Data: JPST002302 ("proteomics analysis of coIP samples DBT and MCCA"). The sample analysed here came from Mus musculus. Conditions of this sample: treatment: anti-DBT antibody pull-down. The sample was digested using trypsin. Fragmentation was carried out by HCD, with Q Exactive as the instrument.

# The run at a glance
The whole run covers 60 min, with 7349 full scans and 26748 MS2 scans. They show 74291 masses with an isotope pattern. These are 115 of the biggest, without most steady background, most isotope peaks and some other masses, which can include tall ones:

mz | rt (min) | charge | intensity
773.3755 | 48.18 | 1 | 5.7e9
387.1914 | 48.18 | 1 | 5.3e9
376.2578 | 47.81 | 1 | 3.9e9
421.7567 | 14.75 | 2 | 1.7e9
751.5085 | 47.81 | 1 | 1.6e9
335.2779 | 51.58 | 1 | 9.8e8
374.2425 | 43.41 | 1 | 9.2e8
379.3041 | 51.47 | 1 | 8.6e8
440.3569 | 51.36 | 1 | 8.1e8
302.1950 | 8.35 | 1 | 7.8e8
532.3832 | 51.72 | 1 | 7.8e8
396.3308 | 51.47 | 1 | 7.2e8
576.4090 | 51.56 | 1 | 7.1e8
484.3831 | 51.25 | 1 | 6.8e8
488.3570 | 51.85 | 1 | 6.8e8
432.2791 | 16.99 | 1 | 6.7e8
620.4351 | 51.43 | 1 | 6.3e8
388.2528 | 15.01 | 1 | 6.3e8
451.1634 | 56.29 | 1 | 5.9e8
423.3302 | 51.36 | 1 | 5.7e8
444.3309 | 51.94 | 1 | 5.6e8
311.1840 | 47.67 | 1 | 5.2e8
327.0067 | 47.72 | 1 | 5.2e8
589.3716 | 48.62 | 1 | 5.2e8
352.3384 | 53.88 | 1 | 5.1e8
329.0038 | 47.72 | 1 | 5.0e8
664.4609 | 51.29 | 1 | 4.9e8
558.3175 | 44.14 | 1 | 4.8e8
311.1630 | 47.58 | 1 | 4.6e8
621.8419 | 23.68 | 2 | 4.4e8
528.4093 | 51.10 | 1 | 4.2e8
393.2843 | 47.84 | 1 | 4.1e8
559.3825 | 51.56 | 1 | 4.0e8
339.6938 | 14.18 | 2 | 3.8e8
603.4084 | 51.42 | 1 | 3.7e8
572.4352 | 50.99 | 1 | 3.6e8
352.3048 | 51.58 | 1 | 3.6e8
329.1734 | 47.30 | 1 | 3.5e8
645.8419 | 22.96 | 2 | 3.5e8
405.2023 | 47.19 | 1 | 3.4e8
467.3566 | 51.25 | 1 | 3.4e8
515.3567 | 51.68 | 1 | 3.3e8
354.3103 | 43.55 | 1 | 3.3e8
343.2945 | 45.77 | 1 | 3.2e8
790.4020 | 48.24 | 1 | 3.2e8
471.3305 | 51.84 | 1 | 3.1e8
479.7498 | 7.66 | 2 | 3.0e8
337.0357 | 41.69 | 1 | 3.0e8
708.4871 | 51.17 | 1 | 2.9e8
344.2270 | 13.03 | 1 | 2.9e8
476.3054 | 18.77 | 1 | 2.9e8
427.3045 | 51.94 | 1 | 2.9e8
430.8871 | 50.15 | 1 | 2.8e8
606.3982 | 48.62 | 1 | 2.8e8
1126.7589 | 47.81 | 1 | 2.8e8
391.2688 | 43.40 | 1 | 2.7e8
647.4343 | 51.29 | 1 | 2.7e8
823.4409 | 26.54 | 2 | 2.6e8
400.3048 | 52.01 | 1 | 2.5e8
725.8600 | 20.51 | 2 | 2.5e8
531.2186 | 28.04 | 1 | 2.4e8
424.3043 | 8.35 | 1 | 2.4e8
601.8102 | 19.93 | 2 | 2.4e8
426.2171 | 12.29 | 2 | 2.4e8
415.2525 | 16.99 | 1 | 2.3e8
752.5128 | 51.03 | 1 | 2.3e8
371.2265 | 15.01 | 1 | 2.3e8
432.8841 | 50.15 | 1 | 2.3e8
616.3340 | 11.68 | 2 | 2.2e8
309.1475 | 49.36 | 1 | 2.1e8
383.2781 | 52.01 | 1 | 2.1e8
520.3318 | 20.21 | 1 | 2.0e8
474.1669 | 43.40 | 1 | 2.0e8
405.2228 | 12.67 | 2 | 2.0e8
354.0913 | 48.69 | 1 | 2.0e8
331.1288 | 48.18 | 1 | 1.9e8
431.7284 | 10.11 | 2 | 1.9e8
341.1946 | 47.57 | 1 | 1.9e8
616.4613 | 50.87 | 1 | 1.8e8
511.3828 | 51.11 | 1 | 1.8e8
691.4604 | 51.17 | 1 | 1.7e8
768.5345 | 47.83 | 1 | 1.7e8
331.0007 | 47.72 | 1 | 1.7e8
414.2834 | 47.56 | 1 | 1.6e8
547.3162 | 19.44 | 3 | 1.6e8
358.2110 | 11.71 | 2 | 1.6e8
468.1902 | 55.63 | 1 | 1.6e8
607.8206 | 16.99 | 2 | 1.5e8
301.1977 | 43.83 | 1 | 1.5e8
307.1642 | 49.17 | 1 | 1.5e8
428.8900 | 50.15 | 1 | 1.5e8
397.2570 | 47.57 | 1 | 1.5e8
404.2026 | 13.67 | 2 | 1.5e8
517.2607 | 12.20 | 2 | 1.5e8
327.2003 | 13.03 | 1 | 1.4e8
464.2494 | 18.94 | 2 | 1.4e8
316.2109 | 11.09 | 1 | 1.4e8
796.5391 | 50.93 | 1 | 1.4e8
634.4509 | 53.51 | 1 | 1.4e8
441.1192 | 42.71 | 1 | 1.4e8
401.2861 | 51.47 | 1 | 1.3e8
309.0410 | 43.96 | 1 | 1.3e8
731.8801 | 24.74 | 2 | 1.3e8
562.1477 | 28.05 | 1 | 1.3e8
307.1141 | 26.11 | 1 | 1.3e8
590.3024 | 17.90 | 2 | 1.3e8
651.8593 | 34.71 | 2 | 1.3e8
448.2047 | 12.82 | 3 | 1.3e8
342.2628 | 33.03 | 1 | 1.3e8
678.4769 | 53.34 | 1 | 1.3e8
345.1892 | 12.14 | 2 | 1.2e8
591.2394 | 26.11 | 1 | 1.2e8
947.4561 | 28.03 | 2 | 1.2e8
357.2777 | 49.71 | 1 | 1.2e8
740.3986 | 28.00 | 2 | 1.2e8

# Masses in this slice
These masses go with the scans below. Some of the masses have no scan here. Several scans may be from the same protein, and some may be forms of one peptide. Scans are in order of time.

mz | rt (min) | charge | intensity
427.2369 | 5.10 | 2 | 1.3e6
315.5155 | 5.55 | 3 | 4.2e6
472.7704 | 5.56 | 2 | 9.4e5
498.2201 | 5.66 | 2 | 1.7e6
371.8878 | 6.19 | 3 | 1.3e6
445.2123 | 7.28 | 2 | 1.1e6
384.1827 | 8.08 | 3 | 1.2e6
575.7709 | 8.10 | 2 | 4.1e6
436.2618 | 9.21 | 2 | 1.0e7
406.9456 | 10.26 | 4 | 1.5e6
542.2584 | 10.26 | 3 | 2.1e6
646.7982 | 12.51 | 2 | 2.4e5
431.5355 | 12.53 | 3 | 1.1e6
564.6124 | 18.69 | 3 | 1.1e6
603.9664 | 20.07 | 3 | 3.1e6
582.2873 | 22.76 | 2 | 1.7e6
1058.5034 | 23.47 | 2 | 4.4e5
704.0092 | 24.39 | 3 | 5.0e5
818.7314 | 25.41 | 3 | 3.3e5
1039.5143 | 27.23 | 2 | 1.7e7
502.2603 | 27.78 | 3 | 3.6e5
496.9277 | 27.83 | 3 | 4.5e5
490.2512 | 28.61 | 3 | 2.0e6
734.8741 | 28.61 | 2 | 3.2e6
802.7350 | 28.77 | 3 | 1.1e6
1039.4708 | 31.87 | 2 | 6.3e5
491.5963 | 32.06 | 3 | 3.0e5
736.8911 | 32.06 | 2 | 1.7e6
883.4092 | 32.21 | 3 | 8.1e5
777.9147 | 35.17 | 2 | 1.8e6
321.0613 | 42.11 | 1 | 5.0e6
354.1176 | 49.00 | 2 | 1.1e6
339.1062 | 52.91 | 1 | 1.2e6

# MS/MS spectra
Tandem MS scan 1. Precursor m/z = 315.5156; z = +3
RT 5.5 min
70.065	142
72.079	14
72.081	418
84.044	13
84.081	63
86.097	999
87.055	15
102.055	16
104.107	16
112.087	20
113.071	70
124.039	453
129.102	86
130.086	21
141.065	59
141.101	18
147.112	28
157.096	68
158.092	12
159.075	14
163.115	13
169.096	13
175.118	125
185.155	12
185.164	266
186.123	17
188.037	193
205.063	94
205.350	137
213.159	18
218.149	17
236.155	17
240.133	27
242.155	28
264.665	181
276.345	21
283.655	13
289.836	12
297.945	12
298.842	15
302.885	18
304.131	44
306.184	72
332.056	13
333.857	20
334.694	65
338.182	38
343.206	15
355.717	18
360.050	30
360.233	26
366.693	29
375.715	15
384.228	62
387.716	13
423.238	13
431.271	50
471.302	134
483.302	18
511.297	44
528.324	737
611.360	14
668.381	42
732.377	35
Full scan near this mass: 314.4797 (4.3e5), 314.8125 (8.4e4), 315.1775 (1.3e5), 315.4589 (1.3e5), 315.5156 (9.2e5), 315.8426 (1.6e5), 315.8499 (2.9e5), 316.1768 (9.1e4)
First choice: LVGM[+15.9949]PAK[+57.0215]R
Conf.: 0.90
Source protein: Stress-70 protein, mitochondrial (Hspa9, P38647)
Annotated peaks:
mz,ion
86.097,imm. L/I
528.324,y4
72.081,imm. V
185.164,a2
264.665,y4^2
70.065,imm. P
175.118,y1
205.063,internal GM[+15.9949]
129.102,internal VG-CO
306.184,y5-CH4SO^2
157.096,internal VG
334.694,y6-CH4SO^2
431.271,y3
511.297,y4-NH3
304.131,internal VGM[+15.9949]
668.381,y6-CH4SO
338.182,y5^2
732.377,y6
366.693,y6^2
360.233,y2
112.087,imm. R-NH3
141.101,internal PA-CO
213.159,b2
343.206,y2-NH3
611.360,y5-CH4SO
169.096,internal PA
158.092,y1-NH3

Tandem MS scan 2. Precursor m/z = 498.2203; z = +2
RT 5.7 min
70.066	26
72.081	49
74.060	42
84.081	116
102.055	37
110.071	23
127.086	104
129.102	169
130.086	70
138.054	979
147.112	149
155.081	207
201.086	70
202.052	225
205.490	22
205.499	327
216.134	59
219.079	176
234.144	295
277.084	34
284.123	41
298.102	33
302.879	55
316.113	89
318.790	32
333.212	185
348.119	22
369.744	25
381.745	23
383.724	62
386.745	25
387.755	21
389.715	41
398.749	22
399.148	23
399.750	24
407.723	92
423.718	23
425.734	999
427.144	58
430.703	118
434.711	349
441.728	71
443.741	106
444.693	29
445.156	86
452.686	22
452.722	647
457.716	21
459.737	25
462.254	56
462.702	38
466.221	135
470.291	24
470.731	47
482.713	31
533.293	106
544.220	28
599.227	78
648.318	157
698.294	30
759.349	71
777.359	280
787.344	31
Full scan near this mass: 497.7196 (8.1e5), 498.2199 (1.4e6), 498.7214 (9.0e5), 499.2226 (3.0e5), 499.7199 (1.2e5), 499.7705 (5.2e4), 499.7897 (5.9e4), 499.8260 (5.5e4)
First choice: AM[+15.9949]Q[+0.9840]DAEVSK
Conf.: 0.99
Source protein: Stress-70 protein, mitochondrial (Hspa9, P38647)
Annotated peaks:
mz,ion
234.144,y2
777.359,y7
155.081,b2-CH4SO
333.212,y3
219.079,b2
129.102,y1-H2O
648.318,y6
147.112,y1
466.221,parent-CH4SO^2
430.703,y8-CH4SO^2
84.081,imm. K-NH3
533.293,y5
316.113,internal Q[+0.9840]DA
445.156,internal Q[+0.9840]DAE
599.227,b6-CH4SO
759.349,y7-H2O
130.086,y1-NH3
216.134,y2-H2O
462.254,y4
72.081,imm. V
284.123,b3-CH4SO
462.702,y8^2
102.055,imm. E
698.294,b7-CH4SO
399.148,b4-CH4SO
348.119,b3

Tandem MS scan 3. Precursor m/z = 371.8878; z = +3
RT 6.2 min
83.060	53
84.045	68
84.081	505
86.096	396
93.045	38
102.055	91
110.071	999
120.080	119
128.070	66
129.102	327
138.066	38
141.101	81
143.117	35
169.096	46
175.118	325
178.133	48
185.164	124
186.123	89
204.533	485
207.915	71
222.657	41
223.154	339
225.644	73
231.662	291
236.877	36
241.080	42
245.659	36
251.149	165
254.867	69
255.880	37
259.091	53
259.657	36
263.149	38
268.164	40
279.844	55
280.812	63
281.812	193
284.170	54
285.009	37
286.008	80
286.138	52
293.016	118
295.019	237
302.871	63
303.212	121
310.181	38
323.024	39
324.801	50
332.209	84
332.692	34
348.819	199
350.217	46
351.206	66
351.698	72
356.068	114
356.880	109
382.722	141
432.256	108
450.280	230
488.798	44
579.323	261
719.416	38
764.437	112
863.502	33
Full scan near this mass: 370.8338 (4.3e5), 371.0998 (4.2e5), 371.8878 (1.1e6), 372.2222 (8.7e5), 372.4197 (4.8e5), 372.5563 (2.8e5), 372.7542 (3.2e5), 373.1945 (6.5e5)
First choice: HIVK[+57.0215]EFKR
Conf.: 0.75
Source protein: Stress-70 protein, mitochondrial (Hspa9, P38647), if the peptide is right
Annotated peaks:
mz,ion
110.071,imm. H
84.081,imm. K-NH3
86.096,imm. L/I
223.154,a2
175.118,y1
579.323,y4
450.280,y3
251.149,b2
382.722,y5^2
303.212,y2
120.080,imm. F
764.437,y5
432.256,y6^2
102.055,imm. E
332.209,b3-H2O
225.644,y3^2
84.045,imm. E-H2O
350.217,b3
488.798,y7^2
259.657,b4-NH3^2
332.692,b5^2
863.502,y6

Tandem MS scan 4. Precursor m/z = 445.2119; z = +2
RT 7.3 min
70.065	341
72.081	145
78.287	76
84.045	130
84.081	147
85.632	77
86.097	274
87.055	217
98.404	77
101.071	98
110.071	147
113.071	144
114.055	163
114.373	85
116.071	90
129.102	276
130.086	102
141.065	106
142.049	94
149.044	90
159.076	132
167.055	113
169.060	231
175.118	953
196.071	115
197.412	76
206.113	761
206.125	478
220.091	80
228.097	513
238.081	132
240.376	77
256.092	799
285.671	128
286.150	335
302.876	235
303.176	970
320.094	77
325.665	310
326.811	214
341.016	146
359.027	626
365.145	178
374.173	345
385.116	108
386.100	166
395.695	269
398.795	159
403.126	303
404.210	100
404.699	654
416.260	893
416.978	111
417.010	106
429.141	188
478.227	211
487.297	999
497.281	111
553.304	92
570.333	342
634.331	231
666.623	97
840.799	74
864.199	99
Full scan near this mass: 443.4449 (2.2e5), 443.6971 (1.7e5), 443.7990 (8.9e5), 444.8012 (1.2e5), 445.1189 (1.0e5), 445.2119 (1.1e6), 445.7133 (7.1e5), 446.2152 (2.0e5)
First choice: [+26.0157]-DNM[+15.9949]ALQR
Conf.: 0.85
Source protein: Stress-70 protein, mitochondrial (Hspa9, P38647)
Annotated peaks:
mz,ion
487.297,y4
303.176,y2
175.118,y1
416.260,y3
256.092,b2
228.097,a2
570.333,y5-CH4SO
286.150,y2-NH3
403.126,b3
86.097,imm. L/I
634.331,y5
87.055,imm. N
386.100,b3-NH3
114.055,a1
238.081,b2-H2O
84.045,imm. Q-NH3
385.116,b3-H2O
101.071,imm. Q
142.049,b1

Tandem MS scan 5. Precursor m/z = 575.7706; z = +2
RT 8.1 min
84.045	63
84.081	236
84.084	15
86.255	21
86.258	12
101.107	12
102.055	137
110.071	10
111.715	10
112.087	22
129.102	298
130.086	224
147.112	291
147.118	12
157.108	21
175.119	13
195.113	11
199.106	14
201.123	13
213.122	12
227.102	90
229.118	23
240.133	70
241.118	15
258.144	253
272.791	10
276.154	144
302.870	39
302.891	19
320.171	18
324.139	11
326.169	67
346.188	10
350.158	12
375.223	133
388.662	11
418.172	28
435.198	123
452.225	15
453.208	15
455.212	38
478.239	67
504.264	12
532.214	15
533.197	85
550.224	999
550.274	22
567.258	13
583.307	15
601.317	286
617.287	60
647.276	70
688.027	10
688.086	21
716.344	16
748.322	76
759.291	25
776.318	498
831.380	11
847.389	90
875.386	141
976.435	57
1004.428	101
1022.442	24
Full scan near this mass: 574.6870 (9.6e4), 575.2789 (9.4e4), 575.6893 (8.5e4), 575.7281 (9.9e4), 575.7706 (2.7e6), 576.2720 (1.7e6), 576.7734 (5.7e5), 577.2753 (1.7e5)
First choice: RYDDPEVQ[+0.9840]K
Conf.: 0.99
Source protein: Stress-70 protein, mitochondrial (Hspa9, P38647)
Annotated peaks:
mz,ion
550.224,b4
776.318,b6
129.102,y1-H2O
147.112,y1
601.317,y5
258.144,y2-H2O
84.081,imm. K-NH3
130.086,y1-NH3
276.154,y2
875.386,b7
102.055,imm. E
375.223,y3
435.198,b3
1004.428,b8
847.389,a7
227.102,internal PE
533.197,b4-NH3
748.322,a6
647.276,b5
326.169,internal PEV
84.045,imm. E-H2O
976.435,a8
455.212,internal PEVQ[+0.9840]
418.172,b3-NH3
759.291,b6-NH3
229.118,internal EV
112.087,imm. R-NH3
320.171,b2
716.344,y6
532.214,b4-H2O
583.307,y5-H2O
199.106,internal PE-CO
567.258,parent-NH3^2
201.123,internal EV-CO
504.264,y4
101.107,imm. K
388.662,b6^2
324.139,b5^2

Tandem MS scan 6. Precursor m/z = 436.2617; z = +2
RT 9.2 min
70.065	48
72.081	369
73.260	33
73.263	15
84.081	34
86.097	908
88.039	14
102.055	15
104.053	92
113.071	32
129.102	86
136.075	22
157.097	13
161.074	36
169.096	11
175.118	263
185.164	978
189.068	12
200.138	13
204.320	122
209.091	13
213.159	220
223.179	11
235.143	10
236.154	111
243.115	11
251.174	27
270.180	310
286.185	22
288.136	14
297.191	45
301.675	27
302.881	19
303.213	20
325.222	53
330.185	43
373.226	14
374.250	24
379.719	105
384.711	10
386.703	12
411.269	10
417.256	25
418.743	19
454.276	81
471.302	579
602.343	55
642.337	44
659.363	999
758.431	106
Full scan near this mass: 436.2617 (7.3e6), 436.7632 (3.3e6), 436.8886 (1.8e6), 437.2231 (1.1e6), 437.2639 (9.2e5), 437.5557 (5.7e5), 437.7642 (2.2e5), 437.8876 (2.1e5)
Against scan 1, the neutral mass is about 73.02 Da lighter. Recurring here: that scan's b2 and y1. Moved by the same mass, divided by the ion's charge: that scan's y5^2 to 301.675, y6 to 659.363, y6^2 to 330.185.
First choice: LVGMPAKR
Conf.: 0.99
Source protein: Stress-70 protein, mitochondrial (Hspa9, P38647)
Annotated peaks:
mz,ion
659.363,y6
185.164,a2
86.097,imm. L/I
471.302,y4
72.081,imm. V
270.180,b3
175.118,y1
213.159,b2
236.154,y4^2
758.431,y7
379.719,y7^2
104.053,imm. M
129.102,internal VG-CO
454.276,y4-NH3
602.343,y5
70.065,imm. P
297.191,internal PAK
642.337,y6-NH3
330.185,y6^2
161.074,internal GM-CO
84.081,imm. K-NH3
301.675,y5^2
374.250,y3
286.185,y2-NH3
303.213,y2
288.136,internal VGM
200.138,internal AK
157.097,internal VG
189.068,internal GM
169.096,internal PA

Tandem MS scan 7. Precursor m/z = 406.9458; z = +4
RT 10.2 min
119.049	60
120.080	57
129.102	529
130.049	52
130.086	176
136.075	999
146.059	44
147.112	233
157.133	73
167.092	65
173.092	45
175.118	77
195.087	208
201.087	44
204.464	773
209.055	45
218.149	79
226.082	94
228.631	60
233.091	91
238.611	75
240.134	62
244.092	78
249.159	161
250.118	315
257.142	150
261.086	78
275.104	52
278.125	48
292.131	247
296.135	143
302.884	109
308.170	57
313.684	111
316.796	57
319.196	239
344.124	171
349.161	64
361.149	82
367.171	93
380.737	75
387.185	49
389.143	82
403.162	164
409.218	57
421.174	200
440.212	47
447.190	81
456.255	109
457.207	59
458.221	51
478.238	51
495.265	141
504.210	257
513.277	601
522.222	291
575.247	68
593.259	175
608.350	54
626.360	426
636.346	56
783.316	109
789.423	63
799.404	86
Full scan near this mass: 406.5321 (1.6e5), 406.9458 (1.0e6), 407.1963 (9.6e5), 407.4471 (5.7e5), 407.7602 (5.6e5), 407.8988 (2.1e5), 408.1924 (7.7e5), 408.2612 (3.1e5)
First choice: M[+31.9898]KETAENYLGHTAK
Conf.: 0.90
Source protein: Stress-70 protein, mitochondrial (Hspa9, P38647)
Annotated peaks:
mz,ion
136.075,imm. Y
513.277,y5
129.102,y1-H2O
626.360,y6
522.222,b4
504.210,b4-H2O
292.131,b2
319.196,y3
147.112,y1
195.087,internal GH
421.174,b3
130.086,y1-NH3
593.259,b5
403.162,b3-H2O
257.142,y5^2
296.135,internal GHT
495.265,y5-H2O
313.684,y6^2
456.255,y4
226.082,internal EN-H2O
367.171,internal GHTA
218.149,y2
244.092,internal EN
575.247,b5-H2O
167.092,internal GH-CO
789.423,y7
228.631,y4^2
409.218,internal LGHT
308.170,internal LGH
608.350,y6-H2O
275.104,b2-NH3
278.125,internal GHT-H2O
173.092,internal TA
201.087,internal AE

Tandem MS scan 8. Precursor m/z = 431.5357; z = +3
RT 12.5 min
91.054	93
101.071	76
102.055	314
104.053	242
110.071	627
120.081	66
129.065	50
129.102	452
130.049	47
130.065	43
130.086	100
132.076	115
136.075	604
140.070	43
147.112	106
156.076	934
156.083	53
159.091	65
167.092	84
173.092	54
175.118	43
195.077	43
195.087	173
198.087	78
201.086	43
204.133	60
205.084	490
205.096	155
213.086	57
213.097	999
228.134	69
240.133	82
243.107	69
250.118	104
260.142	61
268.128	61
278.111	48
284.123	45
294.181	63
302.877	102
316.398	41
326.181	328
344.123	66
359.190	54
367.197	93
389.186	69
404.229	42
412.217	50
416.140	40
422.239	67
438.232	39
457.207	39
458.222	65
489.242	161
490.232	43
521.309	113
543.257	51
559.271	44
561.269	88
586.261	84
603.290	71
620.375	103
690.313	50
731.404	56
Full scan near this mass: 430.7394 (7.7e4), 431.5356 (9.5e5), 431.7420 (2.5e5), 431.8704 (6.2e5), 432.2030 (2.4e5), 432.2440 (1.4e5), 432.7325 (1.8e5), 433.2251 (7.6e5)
First choice: MKETAENYLGH
Conf.: 0.98
Source protein: Stress-70 protein, mitochondrial (Hspa9, P38647)
Annotated peaks:
mz,ion
213.097,y2
156.076,y1
110.071,imm. H
136.075,imm. Y
326.181,y3
102.055,imm. E
104.053,imm. M
195.087,y2-H2O
489.242,y4
250.118,internal NY-CO
561.269,b5
586.261,y5-NH3
603.290,y5
389.186,b3
260.142,b2
359.190,internal KET
173.092,internal TA
543.257,b5-H2O
690.313,b6
278.111,internal NY
201.086,internal AE
490.232,b4

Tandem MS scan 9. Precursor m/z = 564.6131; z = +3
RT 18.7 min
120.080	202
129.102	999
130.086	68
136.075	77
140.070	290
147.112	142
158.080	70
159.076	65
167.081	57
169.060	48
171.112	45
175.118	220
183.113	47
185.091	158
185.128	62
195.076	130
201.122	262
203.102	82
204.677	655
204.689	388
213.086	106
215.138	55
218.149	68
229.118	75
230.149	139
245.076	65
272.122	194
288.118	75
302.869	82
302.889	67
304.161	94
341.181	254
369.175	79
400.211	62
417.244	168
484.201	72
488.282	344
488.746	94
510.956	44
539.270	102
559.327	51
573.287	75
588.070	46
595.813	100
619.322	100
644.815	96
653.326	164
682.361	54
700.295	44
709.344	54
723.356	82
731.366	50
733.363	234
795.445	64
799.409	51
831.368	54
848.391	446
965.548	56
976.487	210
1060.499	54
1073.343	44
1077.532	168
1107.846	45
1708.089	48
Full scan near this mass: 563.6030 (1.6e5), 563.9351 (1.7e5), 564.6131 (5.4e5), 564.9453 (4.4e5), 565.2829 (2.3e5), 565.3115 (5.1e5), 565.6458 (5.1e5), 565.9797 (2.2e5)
First choice: ETGVDLTKDNMALQ[+0.9840]R
Conf.: 0.99
Source protein: Stress-70 protein, mitochondrial (Hspa9, P38647)
Annotated peaks:
mz,ion
848.391,y7
488.282,y4
733.363,y6
175.118,y1
976.487,y8
272.122,internal GVD
1077.532,y9
417.244,y3
653.326,y11^2
213.086,b2-H2O
539.270,y9^2
595.813,y10^2
619.322,y5
644.815,y11-NH3^2
488.746,y8^2
304.161,y2
203.102,a2
369.175,b4-H2O
288.118,b3
484.201,b5-H2O
1060.499,y9-NH3
831.368,y7-NH3
731.366,y13^2

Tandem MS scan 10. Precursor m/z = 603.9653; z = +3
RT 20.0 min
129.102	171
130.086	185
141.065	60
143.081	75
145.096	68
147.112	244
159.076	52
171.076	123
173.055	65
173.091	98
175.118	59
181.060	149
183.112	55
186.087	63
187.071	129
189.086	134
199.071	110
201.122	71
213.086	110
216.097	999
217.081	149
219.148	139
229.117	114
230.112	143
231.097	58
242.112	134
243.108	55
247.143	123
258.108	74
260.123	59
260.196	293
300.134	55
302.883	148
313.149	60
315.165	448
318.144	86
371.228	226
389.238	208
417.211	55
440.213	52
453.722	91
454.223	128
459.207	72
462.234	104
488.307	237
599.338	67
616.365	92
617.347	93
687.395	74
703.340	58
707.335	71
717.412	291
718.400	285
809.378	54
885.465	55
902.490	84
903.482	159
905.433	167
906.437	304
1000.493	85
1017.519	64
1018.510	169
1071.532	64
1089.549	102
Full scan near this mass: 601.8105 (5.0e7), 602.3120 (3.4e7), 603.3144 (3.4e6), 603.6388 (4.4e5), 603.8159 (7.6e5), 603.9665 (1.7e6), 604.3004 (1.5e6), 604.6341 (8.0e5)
First choice: SQVFSTAADGQ[+0.9840]TQVEIK
Conf.: 0.80
Close rivals: SQVFSTAADGQTQ[+0.9840]VEIK 0.15
The peaks do not settle the modification site.
Source protein: Stress-70 protein, mitochondrial (Hspa9, P38647)
Annotated peaks (best match):
mz,ion
216.097,b2
315.165,b3
260.196,y2
717.412,y6
147.112,y1
488.307,y4
371.228,y3-H2O
389.238,y3
130.086,y1-NH3
129.102,y1-H2O
1018.510,y9
903.482,y8
230.112,internal TQ
219.148,internal VF-CO
242.112,internal STA-H2O
189.086,internal ST
187.071,internal AD
247.143,internal VF
171.076,internal ST-H2O
229.117,internal VE
213.086,internal Q[+0.9840]T-H2O
199.071,b2-NH3
462.234,b4
1089.549,y10
173.091,internal TA
616.365,y5
1000.493,y9-H2O
143.081,internal AA
258.108,internal AAD
201.122,internal VE-CO
145.096,internal TA-CO
599.338,y5-NH3
173.055,internal DG
1071.532,y10-H2O
260.123,internal STA
703.340,b7-H2O
231.097,internal Q[+0.9840]T
885.465,y8-H2O
159.076,internal AD-CO

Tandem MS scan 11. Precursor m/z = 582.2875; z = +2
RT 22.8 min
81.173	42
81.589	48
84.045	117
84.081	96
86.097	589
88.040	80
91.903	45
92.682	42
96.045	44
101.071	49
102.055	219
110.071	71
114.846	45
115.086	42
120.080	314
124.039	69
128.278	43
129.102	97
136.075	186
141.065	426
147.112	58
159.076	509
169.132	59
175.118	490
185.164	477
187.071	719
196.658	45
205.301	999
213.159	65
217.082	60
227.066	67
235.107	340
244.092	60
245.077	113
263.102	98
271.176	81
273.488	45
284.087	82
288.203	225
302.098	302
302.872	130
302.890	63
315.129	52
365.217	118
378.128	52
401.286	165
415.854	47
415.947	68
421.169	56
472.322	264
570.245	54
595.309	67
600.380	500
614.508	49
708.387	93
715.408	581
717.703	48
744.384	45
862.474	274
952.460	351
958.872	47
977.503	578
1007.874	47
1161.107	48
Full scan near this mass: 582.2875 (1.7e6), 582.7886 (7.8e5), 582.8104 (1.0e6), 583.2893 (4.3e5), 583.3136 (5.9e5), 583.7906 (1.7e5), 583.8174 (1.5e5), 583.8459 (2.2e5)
First choice: GEDFDQALLR
Conf.: 0.99
Source protein: Stress-70 protein, mitochondrial (Hspa9, P38647)
Annotated peaks:
mz,ion
187.071,b2
86.097,imm. L/I
715.408,y6
977.503,y8
159.076,a2
600.380,y5
175.118,y1
235.107,internal DF-CO
120.080,imm. F
302.098,b3
862.474,y7
472.322,y4
288.203,y2
102.055,imm. E
401.286,y3
84.045,imm. E-H2O
245.077,internal ED
263.102,internal DF
284.087,b3-H2O
271.176,y2-NH3
88.040,imm. D
227.066,internal ED-H2O
244.092,internal DQ
217.082,internal ED-CO
315.129,internal DQA
378.128,internal DFD
101.071,imm. Q

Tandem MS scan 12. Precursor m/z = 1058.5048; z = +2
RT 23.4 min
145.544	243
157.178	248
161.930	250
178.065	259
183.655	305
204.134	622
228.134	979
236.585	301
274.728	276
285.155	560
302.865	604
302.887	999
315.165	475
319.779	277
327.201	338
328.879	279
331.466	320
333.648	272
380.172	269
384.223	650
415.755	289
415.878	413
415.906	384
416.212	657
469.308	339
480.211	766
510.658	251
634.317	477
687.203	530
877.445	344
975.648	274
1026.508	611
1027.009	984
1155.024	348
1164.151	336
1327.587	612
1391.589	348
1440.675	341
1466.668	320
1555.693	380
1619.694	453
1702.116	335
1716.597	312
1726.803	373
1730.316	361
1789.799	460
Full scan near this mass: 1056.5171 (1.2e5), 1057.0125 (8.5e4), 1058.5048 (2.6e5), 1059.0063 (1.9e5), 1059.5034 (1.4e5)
First choice: GAVVGIDLGTTNSC[+57.0215]VAVM[+15.9949]EGK with a sodium ion in place of a proton (+21.982 Da) (unlocalised)
Conf.: 0.40
Source protein: Stress-70 protein, mitochondrial (Hspa9, P38647), if the peptide is right
Annotated peaks:
mz,ion
1027.009,parent-CH4SO^2+i
228.134,b3
480.211,y4
416.212,y4-CH4SO
384.223,b5
204.134,y2
1026.508,parent-CH4SO^2
634.317,b7
315.165,y3-H2O
1789.799,y17
1619.694,y15
1555.693,y15-CH4SO
327.201,b4

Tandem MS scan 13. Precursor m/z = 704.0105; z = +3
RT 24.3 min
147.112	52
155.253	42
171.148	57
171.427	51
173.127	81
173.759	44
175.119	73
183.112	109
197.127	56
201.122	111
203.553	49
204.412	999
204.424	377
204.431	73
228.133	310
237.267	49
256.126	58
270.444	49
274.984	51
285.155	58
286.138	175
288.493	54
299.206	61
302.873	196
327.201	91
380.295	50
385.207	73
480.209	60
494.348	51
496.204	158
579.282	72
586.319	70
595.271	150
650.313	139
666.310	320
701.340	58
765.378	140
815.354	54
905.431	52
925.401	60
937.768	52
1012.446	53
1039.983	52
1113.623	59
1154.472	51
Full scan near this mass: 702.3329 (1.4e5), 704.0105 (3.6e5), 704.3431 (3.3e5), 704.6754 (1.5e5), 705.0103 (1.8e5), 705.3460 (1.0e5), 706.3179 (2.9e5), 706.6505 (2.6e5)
First choice: GAVVGIDLGTTNSC[+57.0215]VAVM[+31.9898]EGK
Conf.: 0.40
Source protein: Stress-70 protein, mitochondrial (Hspa9, P38647), if the peptide is right
Annotated peaks:
mz,ion
666.310,y6
228.133,b3
286.138,internal GID
496.204,y4
595.271,y5
765.378,y7
327.201,b4
385.207,internal VGID
299.206,a4
925.401,y8
1012.446,y9
147.112,y1

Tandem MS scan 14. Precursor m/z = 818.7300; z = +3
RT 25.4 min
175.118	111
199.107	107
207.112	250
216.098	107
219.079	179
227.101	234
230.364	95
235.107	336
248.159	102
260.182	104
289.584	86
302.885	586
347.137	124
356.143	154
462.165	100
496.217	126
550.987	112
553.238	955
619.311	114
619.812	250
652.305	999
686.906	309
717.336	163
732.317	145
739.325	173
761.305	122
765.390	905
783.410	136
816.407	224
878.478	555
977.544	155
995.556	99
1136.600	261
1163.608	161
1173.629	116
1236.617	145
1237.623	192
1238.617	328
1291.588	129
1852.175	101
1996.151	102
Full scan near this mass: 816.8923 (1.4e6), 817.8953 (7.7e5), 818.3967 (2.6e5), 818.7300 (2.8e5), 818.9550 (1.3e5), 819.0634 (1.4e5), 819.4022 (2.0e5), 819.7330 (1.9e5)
First choice: AM[+15.9949]QDAEVSKSDIGEVILVGGM[+31.9898]TR
Conf.: 0.85
Source protein: Stress-70 protein, mitochondrial (Hspa9, P38647)
Annotated peaks:
mz,ion
652.305,y6
553.238,y5
765.390,y7
878.478,y8
219.079,b2
739.325,b14^2
1163.608,y11
977.544,y9
1291.588,b12
496.217,y4
347.137,b3
761.305,b7
175.118,y1
462.165,b4

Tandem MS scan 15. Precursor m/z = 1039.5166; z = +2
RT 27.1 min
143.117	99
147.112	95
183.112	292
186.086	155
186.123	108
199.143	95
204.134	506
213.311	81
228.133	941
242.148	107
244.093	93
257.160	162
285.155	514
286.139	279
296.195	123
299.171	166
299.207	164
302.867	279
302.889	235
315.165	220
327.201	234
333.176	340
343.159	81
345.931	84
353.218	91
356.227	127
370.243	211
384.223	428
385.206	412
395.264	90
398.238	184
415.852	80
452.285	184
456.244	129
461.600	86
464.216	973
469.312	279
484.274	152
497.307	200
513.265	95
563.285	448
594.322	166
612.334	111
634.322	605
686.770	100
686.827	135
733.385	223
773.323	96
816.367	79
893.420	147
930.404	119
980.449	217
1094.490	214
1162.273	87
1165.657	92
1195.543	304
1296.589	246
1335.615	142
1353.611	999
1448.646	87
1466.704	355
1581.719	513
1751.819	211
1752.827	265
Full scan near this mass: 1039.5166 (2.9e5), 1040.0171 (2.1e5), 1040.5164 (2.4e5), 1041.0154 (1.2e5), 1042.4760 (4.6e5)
First choice: GAVVGIDLGTTNSC[+57.0215]VAVMEGK
Conf.: 0.99
Source protein: Stress-70 protein, mitochondrial (Hspa9, P38647)
Annotated peaks:
mz,ion
1353.611,y13
464.216,y4
228.133,b3
634.322,y6
1581.719,y15
204.134,y2
563.285,y5
384.223,b5
385.206,internal VGID
1466.704,y14
333.176,y3
1195.543,y11
286.139,internal GID
469.312,a6
1752.827,y17+i
1296.589,y12
327.201,b4
733.385,y7
315.165,y3-H2O
980.449,y9
1094.490,y10
1751.819,y17
497.307,b6
594.322,b7-H2O
299.207,a4
893.420,y8
356.227,a5
612.334,b7
186.123,y2-H2O
199.143,internal VV
147.112,y1

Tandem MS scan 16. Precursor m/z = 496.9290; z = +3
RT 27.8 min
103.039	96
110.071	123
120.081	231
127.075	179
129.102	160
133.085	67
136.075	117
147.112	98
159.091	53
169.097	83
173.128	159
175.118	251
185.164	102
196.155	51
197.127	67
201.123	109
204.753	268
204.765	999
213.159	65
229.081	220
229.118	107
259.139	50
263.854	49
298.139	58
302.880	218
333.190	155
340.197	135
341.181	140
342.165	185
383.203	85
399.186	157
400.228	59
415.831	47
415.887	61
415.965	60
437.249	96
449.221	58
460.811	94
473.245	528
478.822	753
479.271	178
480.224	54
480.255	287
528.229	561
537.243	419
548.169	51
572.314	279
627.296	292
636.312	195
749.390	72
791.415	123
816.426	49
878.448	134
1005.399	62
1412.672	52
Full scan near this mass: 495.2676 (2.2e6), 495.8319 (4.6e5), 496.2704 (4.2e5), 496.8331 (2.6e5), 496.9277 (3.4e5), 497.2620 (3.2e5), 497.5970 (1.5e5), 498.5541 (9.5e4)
First choice: [+26.0157]-SDIGEVILVGGM[+15.9949]TR
Conf.: 0.90
Source protein: Stress-70 protein, mitochondrial (Hspa9, P38647)
Annotated peaks:
mz,ion
528.229,b5
473.245,y5-CH4SO
537.243,y5
627.296,b6
572.314,y6-CH4SO
175.118,y1
229.081,b2
636.312,y6
342.165,b3
399.186,b4
749.390,y7
480.224,y4
259.139,y2-NH3

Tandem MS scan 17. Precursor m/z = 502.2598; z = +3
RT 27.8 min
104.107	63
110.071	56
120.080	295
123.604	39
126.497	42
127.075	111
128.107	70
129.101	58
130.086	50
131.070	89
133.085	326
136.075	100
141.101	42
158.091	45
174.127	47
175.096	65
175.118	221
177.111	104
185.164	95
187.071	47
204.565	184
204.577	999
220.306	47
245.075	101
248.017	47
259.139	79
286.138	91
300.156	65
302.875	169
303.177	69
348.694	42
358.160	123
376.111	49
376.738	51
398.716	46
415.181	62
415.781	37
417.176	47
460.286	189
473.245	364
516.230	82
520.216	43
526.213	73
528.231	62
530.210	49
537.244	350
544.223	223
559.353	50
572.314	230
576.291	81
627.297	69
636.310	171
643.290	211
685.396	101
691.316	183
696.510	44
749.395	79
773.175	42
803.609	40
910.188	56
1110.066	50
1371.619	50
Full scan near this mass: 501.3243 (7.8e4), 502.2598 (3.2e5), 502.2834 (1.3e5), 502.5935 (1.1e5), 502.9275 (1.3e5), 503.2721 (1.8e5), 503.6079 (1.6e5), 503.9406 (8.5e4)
Relative to scan 16, the neutral mass is about 15.99 Da heavier. The peaks in common include that scan's y1, y5, y6 and y7. Shifted by that mass: that scan's b2 to 245.075, b3 to 358.160, b4 to 415.181, b5 to 544.223, b6 to 643.290.
First choice: [+42.0106]-SDIGEVILVGGM[+15.9949]TR
Conf.: 0.90
Source protein: Stress-70 protein, mitochondrial (Hspa9, P38647)
Annotated peaks:
mz,ion
473.245,y5-CH4SO
537.244,y5
572.314,y6-CH4SO
544.223,b5
175.118,y1
643.290,b6
636.310,y6
358.160,b3
245.075,b2
685.396,y7-CH4SO
286.138,internal DIG
516.230,a5
259.139,y2-NH3
749.395,y7
526.213,b5-H2O
300.156,internal IGE
415.181,b4
158.091,y1-NH3
520.216,y5-NH3

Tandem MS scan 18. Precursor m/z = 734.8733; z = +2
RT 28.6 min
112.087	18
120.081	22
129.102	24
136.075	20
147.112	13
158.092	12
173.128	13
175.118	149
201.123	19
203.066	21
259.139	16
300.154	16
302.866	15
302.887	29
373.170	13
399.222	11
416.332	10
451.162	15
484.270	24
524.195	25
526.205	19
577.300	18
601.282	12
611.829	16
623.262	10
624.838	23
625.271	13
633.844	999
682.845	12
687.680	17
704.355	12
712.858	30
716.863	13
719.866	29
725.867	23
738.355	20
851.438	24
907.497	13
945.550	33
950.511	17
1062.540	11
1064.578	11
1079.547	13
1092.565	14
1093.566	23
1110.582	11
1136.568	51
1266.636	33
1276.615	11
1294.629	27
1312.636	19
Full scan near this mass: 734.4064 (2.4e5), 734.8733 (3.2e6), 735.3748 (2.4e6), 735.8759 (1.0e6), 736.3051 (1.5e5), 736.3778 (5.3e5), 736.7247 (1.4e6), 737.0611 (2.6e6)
First choice: SDIGEVILVGGMTR, carrying a sodium ion in place of a proton (+21.982 Da) at an undetermined site
Conf.: 0.90
Source protein: Stress-70 protein, mitochondrial (Hspa9, P38647)
Annotated peaks:
mz,ion
633.844,y12^2
175.118,y1
1136.568,y11-NH3
945.550,y9
1266.636,a13
1294.629,b13
524.195,b5
725.867,parent-H2O^2
624.838,y12-H2O^2
203.066,b2
577.300,y11^2
112.087,imm. R-NH3
259.139,y2-NH3
1079.547,y10-NH3
373.170,b4
158.092,y1-NH3
682.845,y13-NH3^2
1062.540,b11
1276.615,b13-H2O
623.262,b6

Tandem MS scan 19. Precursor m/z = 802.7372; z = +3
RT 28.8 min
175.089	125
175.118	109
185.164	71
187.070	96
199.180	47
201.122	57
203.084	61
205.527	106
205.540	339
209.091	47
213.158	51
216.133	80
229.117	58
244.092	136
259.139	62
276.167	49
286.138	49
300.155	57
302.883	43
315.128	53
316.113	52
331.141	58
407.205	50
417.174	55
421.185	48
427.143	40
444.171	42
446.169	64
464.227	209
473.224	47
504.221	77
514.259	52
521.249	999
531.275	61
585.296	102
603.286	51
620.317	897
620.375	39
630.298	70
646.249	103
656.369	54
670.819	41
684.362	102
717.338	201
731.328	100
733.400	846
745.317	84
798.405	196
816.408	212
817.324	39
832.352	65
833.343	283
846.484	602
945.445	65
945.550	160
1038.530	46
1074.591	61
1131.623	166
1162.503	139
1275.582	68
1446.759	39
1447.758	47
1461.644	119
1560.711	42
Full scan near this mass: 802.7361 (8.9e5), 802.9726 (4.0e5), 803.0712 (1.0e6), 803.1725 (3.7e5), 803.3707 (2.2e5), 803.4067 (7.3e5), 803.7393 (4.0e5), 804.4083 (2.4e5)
Compared with scan 18, this peptide measures about 937.46 Da heavier. The peaks in common include that scan's y1 and y9. Shifted by that mass: scan 18's b5 to 1461.644 (b14 here), b6 to 1560.711 (b15 here).
First choice: AMQDAEVSKSDIGEVILVGGMTR
Conf.: 0.99
Source protein: Stress-70 protein, mitochondrial (Hspa9, P38647)
Annotated peaks:
mz,ion
521.249,y5
620.317,y6
733.400,y7
846.484,y8
464.227,y4
1131.623,y11
945.550,y9
1162.503,b11
244.092,internal QD
175.089,a2
1461.644,b14
175.118,y1
646.249,b6
731.328,b14^2
187.070,internal DA
745.317,b7
216.133,internal SK
504.221,y5-NH3
185.164,internal VI-CO
1275.582,b12
832.352,b8
446.169,b4
259.139,y2-NH3
1074.591,y10
203.084,b2
229.117,internal EV
331.141,b3
300.155,internal AEV
201.122,internal EV-CO
315.128,internal QDA
316.113,internal DAE
603.286,y6-NH3
213.158,internal VI
407.205,y3
276.167,y2
286.138,internal DIG
1447.758,y14+i
1038.530,y20^2
444.171,internal QDAE
1560.711,b15
1446.759,y14

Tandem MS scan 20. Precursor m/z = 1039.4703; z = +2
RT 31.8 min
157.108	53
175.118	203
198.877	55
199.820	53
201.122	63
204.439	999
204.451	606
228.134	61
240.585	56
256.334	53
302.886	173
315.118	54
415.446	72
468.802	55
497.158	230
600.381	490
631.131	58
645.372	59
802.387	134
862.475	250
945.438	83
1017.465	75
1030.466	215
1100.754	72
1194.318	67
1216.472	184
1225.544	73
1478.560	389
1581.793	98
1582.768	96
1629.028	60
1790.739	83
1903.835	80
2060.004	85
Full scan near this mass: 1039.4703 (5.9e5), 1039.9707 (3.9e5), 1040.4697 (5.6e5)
First choice: STNGDTFLGGEDFDQALLR and a sodium ion in place of a proton (+21.982 Da), position not fixed by the fragments
Conf.: 0.40
Source protein: Stress-70 protein, mitochondrial (Hspa9, P38647), if the peptide is right
Annotated peaks:
mz,ion
600.381,y5
1478.560,b14
862.475,y7
497.158,b5
1030.466,parent-H2O^2
175.118,y1
1216.472,b12
1581.793,y14
945.438,y17^2
1790.739,b17
1903.835,b18
228.134,internal LGG
157.108,y1-H2O

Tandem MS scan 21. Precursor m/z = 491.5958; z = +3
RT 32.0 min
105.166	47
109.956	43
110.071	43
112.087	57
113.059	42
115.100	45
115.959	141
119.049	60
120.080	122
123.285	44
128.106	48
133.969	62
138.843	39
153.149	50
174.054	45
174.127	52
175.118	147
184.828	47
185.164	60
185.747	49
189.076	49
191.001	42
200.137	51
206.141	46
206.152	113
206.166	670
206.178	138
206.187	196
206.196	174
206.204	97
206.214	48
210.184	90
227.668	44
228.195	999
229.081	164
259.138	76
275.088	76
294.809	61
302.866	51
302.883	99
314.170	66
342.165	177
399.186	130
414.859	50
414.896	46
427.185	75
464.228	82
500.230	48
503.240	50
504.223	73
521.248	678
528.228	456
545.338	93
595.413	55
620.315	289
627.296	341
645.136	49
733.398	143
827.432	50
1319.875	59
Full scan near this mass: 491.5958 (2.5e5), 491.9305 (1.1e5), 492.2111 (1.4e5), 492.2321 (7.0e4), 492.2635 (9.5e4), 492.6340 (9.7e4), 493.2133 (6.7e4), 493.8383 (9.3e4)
Compared with scan 16, this peptide measures about 16.00 Da lighter. The peaks in common include that scan's b2, b3, b4, b5, b6 and y1. Shifted by that mass: that scan's y4 to 464.228, y5 to 521.248, y6 to 620.315, y7 to 733.398.
First choice: [+26.0157]-SDIGEVILVGGMTR
Conf.: 0.90
Source protein: Stress-70 protein, mitochondrial (Hspa9, P38647)
Annotated peaks:
mz,ion
521.248,y5
528.228,b5
627.296,b6
620.315,y6
342.165,b3
229.081,b2
175.118,y1
733.398,y7
399.186,b4
464.228,y4
259.138,y2-NH3
504.223,y5-NH3
314.170,a3
112.087,imm. R-NH3
503.240,y5-H2O
500.230,a5

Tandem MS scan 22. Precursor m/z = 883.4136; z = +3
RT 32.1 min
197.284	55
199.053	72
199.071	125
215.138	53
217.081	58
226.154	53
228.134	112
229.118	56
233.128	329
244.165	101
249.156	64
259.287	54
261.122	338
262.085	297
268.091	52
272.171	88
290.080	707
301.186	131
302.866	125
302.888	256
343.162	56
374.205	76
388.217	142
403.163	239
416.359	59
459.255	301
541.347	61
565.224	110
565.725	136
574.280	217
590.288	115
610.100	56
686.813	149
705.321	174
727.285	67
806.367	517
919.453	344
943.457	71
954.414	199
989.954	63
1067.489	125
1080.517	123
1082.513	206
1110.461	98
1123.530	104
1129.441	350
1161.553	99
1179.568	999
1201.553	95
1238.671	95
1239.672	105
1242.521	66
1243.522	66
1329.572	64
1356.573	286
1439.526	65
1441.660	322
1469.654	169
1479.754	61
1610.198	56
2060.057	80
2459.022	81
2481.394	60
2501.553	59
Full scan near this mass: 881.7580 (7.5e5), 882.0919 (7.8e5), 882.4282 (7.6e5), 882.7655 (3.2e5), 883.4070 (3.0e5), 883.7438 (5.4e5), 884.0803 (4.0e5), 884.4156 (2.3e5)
First choice: C[+57.0215]ELSSSVQTDINLPYLTMDASGPK plus a sodium ion in place of a proton (+21.982 Da), site not determined
Conf.: 0.90
Source protein: Stress-70 protein, mitochondrial (Hspa9, P38647)
Annotated peaks:
mz,ion
1179.568,y11
290.080,b2
806.367,y8
1129.441,b10
919.453,y9
261.122,internal PY
233.128,internal PY-CO
1441.660,a13
459.255,y5
262.085,a2
1356.573,b12
403.163,b3
574.280,y6
1082.513,y10
705.321,y7
1469.654,b13
388.217,y4
301.186,y3
590.288,y11^2
228.134,internal VQ
1123.530,y21^2
244.165,y2
1161.553,y11-H2O
374.205,internal LPY
943.457,y17^2
1243.522,b11+i
1242.521,b11
226.154,y2-H2O
215.138,internal LT

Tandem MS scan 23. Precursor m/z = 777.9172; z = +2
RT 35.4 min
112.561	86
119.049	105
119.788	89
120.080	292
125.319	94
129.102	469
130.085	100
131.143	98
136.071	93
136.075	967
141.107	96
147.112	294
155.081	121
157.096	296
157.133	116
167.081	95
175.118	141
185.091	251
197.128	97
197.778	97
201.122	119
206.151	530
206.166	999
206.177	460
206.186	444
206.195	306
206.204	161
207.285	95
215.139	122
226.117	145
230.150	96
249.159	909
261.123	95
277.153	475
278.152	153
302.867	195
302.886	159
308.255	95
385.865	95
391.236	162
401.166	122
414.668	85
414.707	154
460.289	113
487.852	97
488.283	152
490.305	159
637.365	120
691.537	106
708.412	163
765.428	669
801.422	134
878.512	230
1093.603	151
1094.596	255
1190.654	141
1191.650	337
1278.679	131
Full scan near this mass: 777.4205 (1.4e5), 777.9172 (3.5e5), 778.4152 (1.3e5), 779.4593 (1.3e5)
First choice: LYSPSQIGAFVLMK via the M+1 peak
Conf.: 0.50
Close rivals: LYSPSQ[+0.9840]IGAFVLMK 0.35
Either deamidation, or the instrument picked a heavier isotope.
Source protein: Stress-70 protein, mitochondrial (Hspa9, P38647)
Annotated peaks (best match):
mz,ion
136.075,imm. Y
249.159,a2
765.428,y7
277.153,b2
129.102,y1-H2O
1191.650,y11+i
147.112,y1
120.080,imm. F
878.512,y8
708.412,y6
391.236,y3
490.305,y4
278.152,y2
1093.603,y10
1190.654,y11
637.365,y5
130.085,y1-NH3
261.123,y2-NH3

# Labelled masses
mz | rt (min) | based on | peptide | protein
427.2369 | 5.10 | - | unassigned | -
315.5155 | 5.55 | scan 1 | LVGM[+15.9949]PAK[+57.0215]R | Hspa9
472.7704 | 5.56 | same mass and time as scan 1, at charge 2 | LVGM[+15.9949]PAK[+57.0215]R | Hspa9
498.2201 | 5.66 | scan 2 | AM[+15.9949]Q[+0.9840]DAEVSK | Hspa9
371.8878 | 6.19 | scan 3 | HIVK[+57.0215]EFKR (uncertain) | Hspa9, if the peptide is right
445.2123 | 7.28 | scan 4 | [+26.0157]-DNM[+15.9949]ALQR | Hspa9
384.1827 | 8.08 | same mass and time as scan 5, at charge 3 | RYDDPEVQ[+0.9840]K | Hspa9
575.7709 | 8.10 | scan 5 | RYDDPEVQ[+0.9840]K | Hspa9
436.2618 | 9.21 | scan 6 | LVGMPAKR | Hspa9
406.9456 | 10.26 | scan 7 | M[+31.9898]KETAENYLGHTAK | Hspa9
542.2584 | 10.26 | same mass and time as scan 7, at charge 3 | M[+31.9898]KETAENYLGHTAK | Hspa9
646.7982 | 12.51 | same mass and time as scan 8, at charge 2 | MKETAENYLGH | Hspa9
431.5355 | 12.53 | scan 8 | MKETAENYLGH | Hspa9
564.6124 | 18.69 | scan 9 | ETGVDLTKDNMALQ[+0.9840]R | Hspa9
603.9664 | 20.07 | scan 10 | SQVFSTAADGQ[+0.9840]TQVEIK (site uncertain) | Hspa9
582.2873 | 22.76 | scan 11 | GEDFDQALLR | Hspa9
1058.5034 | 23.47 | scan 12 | GAVVGIDLGTTNSC[+57.0215]VAVM[+15.9949]EGK with a sodium ion in place of a proton (+21.982 Da); the site is not settled (only a guess) | Hspa9, if the peptide is right
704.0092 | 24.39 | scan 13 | GAVVGIDLGTTNSC[+57.0215]VAVM[+31.9898]EGK (only a guess) | Hspa9, if the peptide is right
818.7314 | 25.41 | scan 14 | AM[+15.9949]QDAEVSKSDIGEVILVGGM[+31.9898]TR | Hspa9
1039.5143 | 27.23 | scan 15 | GAVVGIDLGTTNSC[+57.0215]VAVMEGK | Hspa9
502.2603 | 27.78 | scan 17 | [+42.0106]-SDIGEVILVGGM[+15.9949]TR | Hspa9
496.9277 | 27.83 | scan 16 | [+26.0157]-SDIGEVILVGGM[+15.9949]TR | Hspa9
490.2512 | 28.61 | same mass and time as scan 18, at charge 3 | SDIGEVILVGGMTR with a sodium ion in place of a proton (+21.982 Da); the site is not settled | Hspa9
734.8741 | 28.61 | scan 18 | SDIGEVILVGGMTR + a sodium ion in place of a proton (+21.982 Da) (site open) | Hspa9
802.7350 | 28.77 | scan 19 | AMQDAEVSKSDIGEVILVGGMTR | Hspa9
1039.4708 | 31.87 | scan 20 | STNGDTFLGGEDFDQALLR with a sodium ion in place of a proton (+21.982 Da) (unlocalised) (only a guess) | Hspa9, if the peptide is right
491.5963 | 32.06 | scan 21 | [+26.0157]-SDIGEVILVGGMTR | Hspa9
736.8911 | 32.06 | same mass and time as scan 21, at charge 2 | [+26.0157]-SDIGEVILVGGMTR | Hspa9
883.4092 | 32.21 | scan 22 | C[+57.0215]ELSSSVQTDINLPYLTMDASGPK with a sodium ion in place of a proton (+21.982 Da) (unlocalised) | Hspa9
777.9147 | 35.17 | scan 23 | LYSPSQIGAFVLMK via the M+1 peak (uncertain) | Hspa9
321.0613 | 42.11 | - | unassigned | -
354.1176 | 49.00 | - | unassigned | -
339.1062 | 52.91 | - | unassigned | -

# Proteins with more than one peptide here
- Scans 1, 2, 4, 5, 6, 7, 8, 9, 10, 11, 14, 15, 16, 17, 18, 19, 21, 22 and 23: 14 peptides of Stress-70 protein, mitochondrial (Hspa9, P38647). These scans cover residues 53-73, 100-107, 127-135, 160-187, 275-284, 293-307, 317-340, 369-391 and 469-485 of its 679 residues. Scans 3, 12, 13 and 20 may belong here too.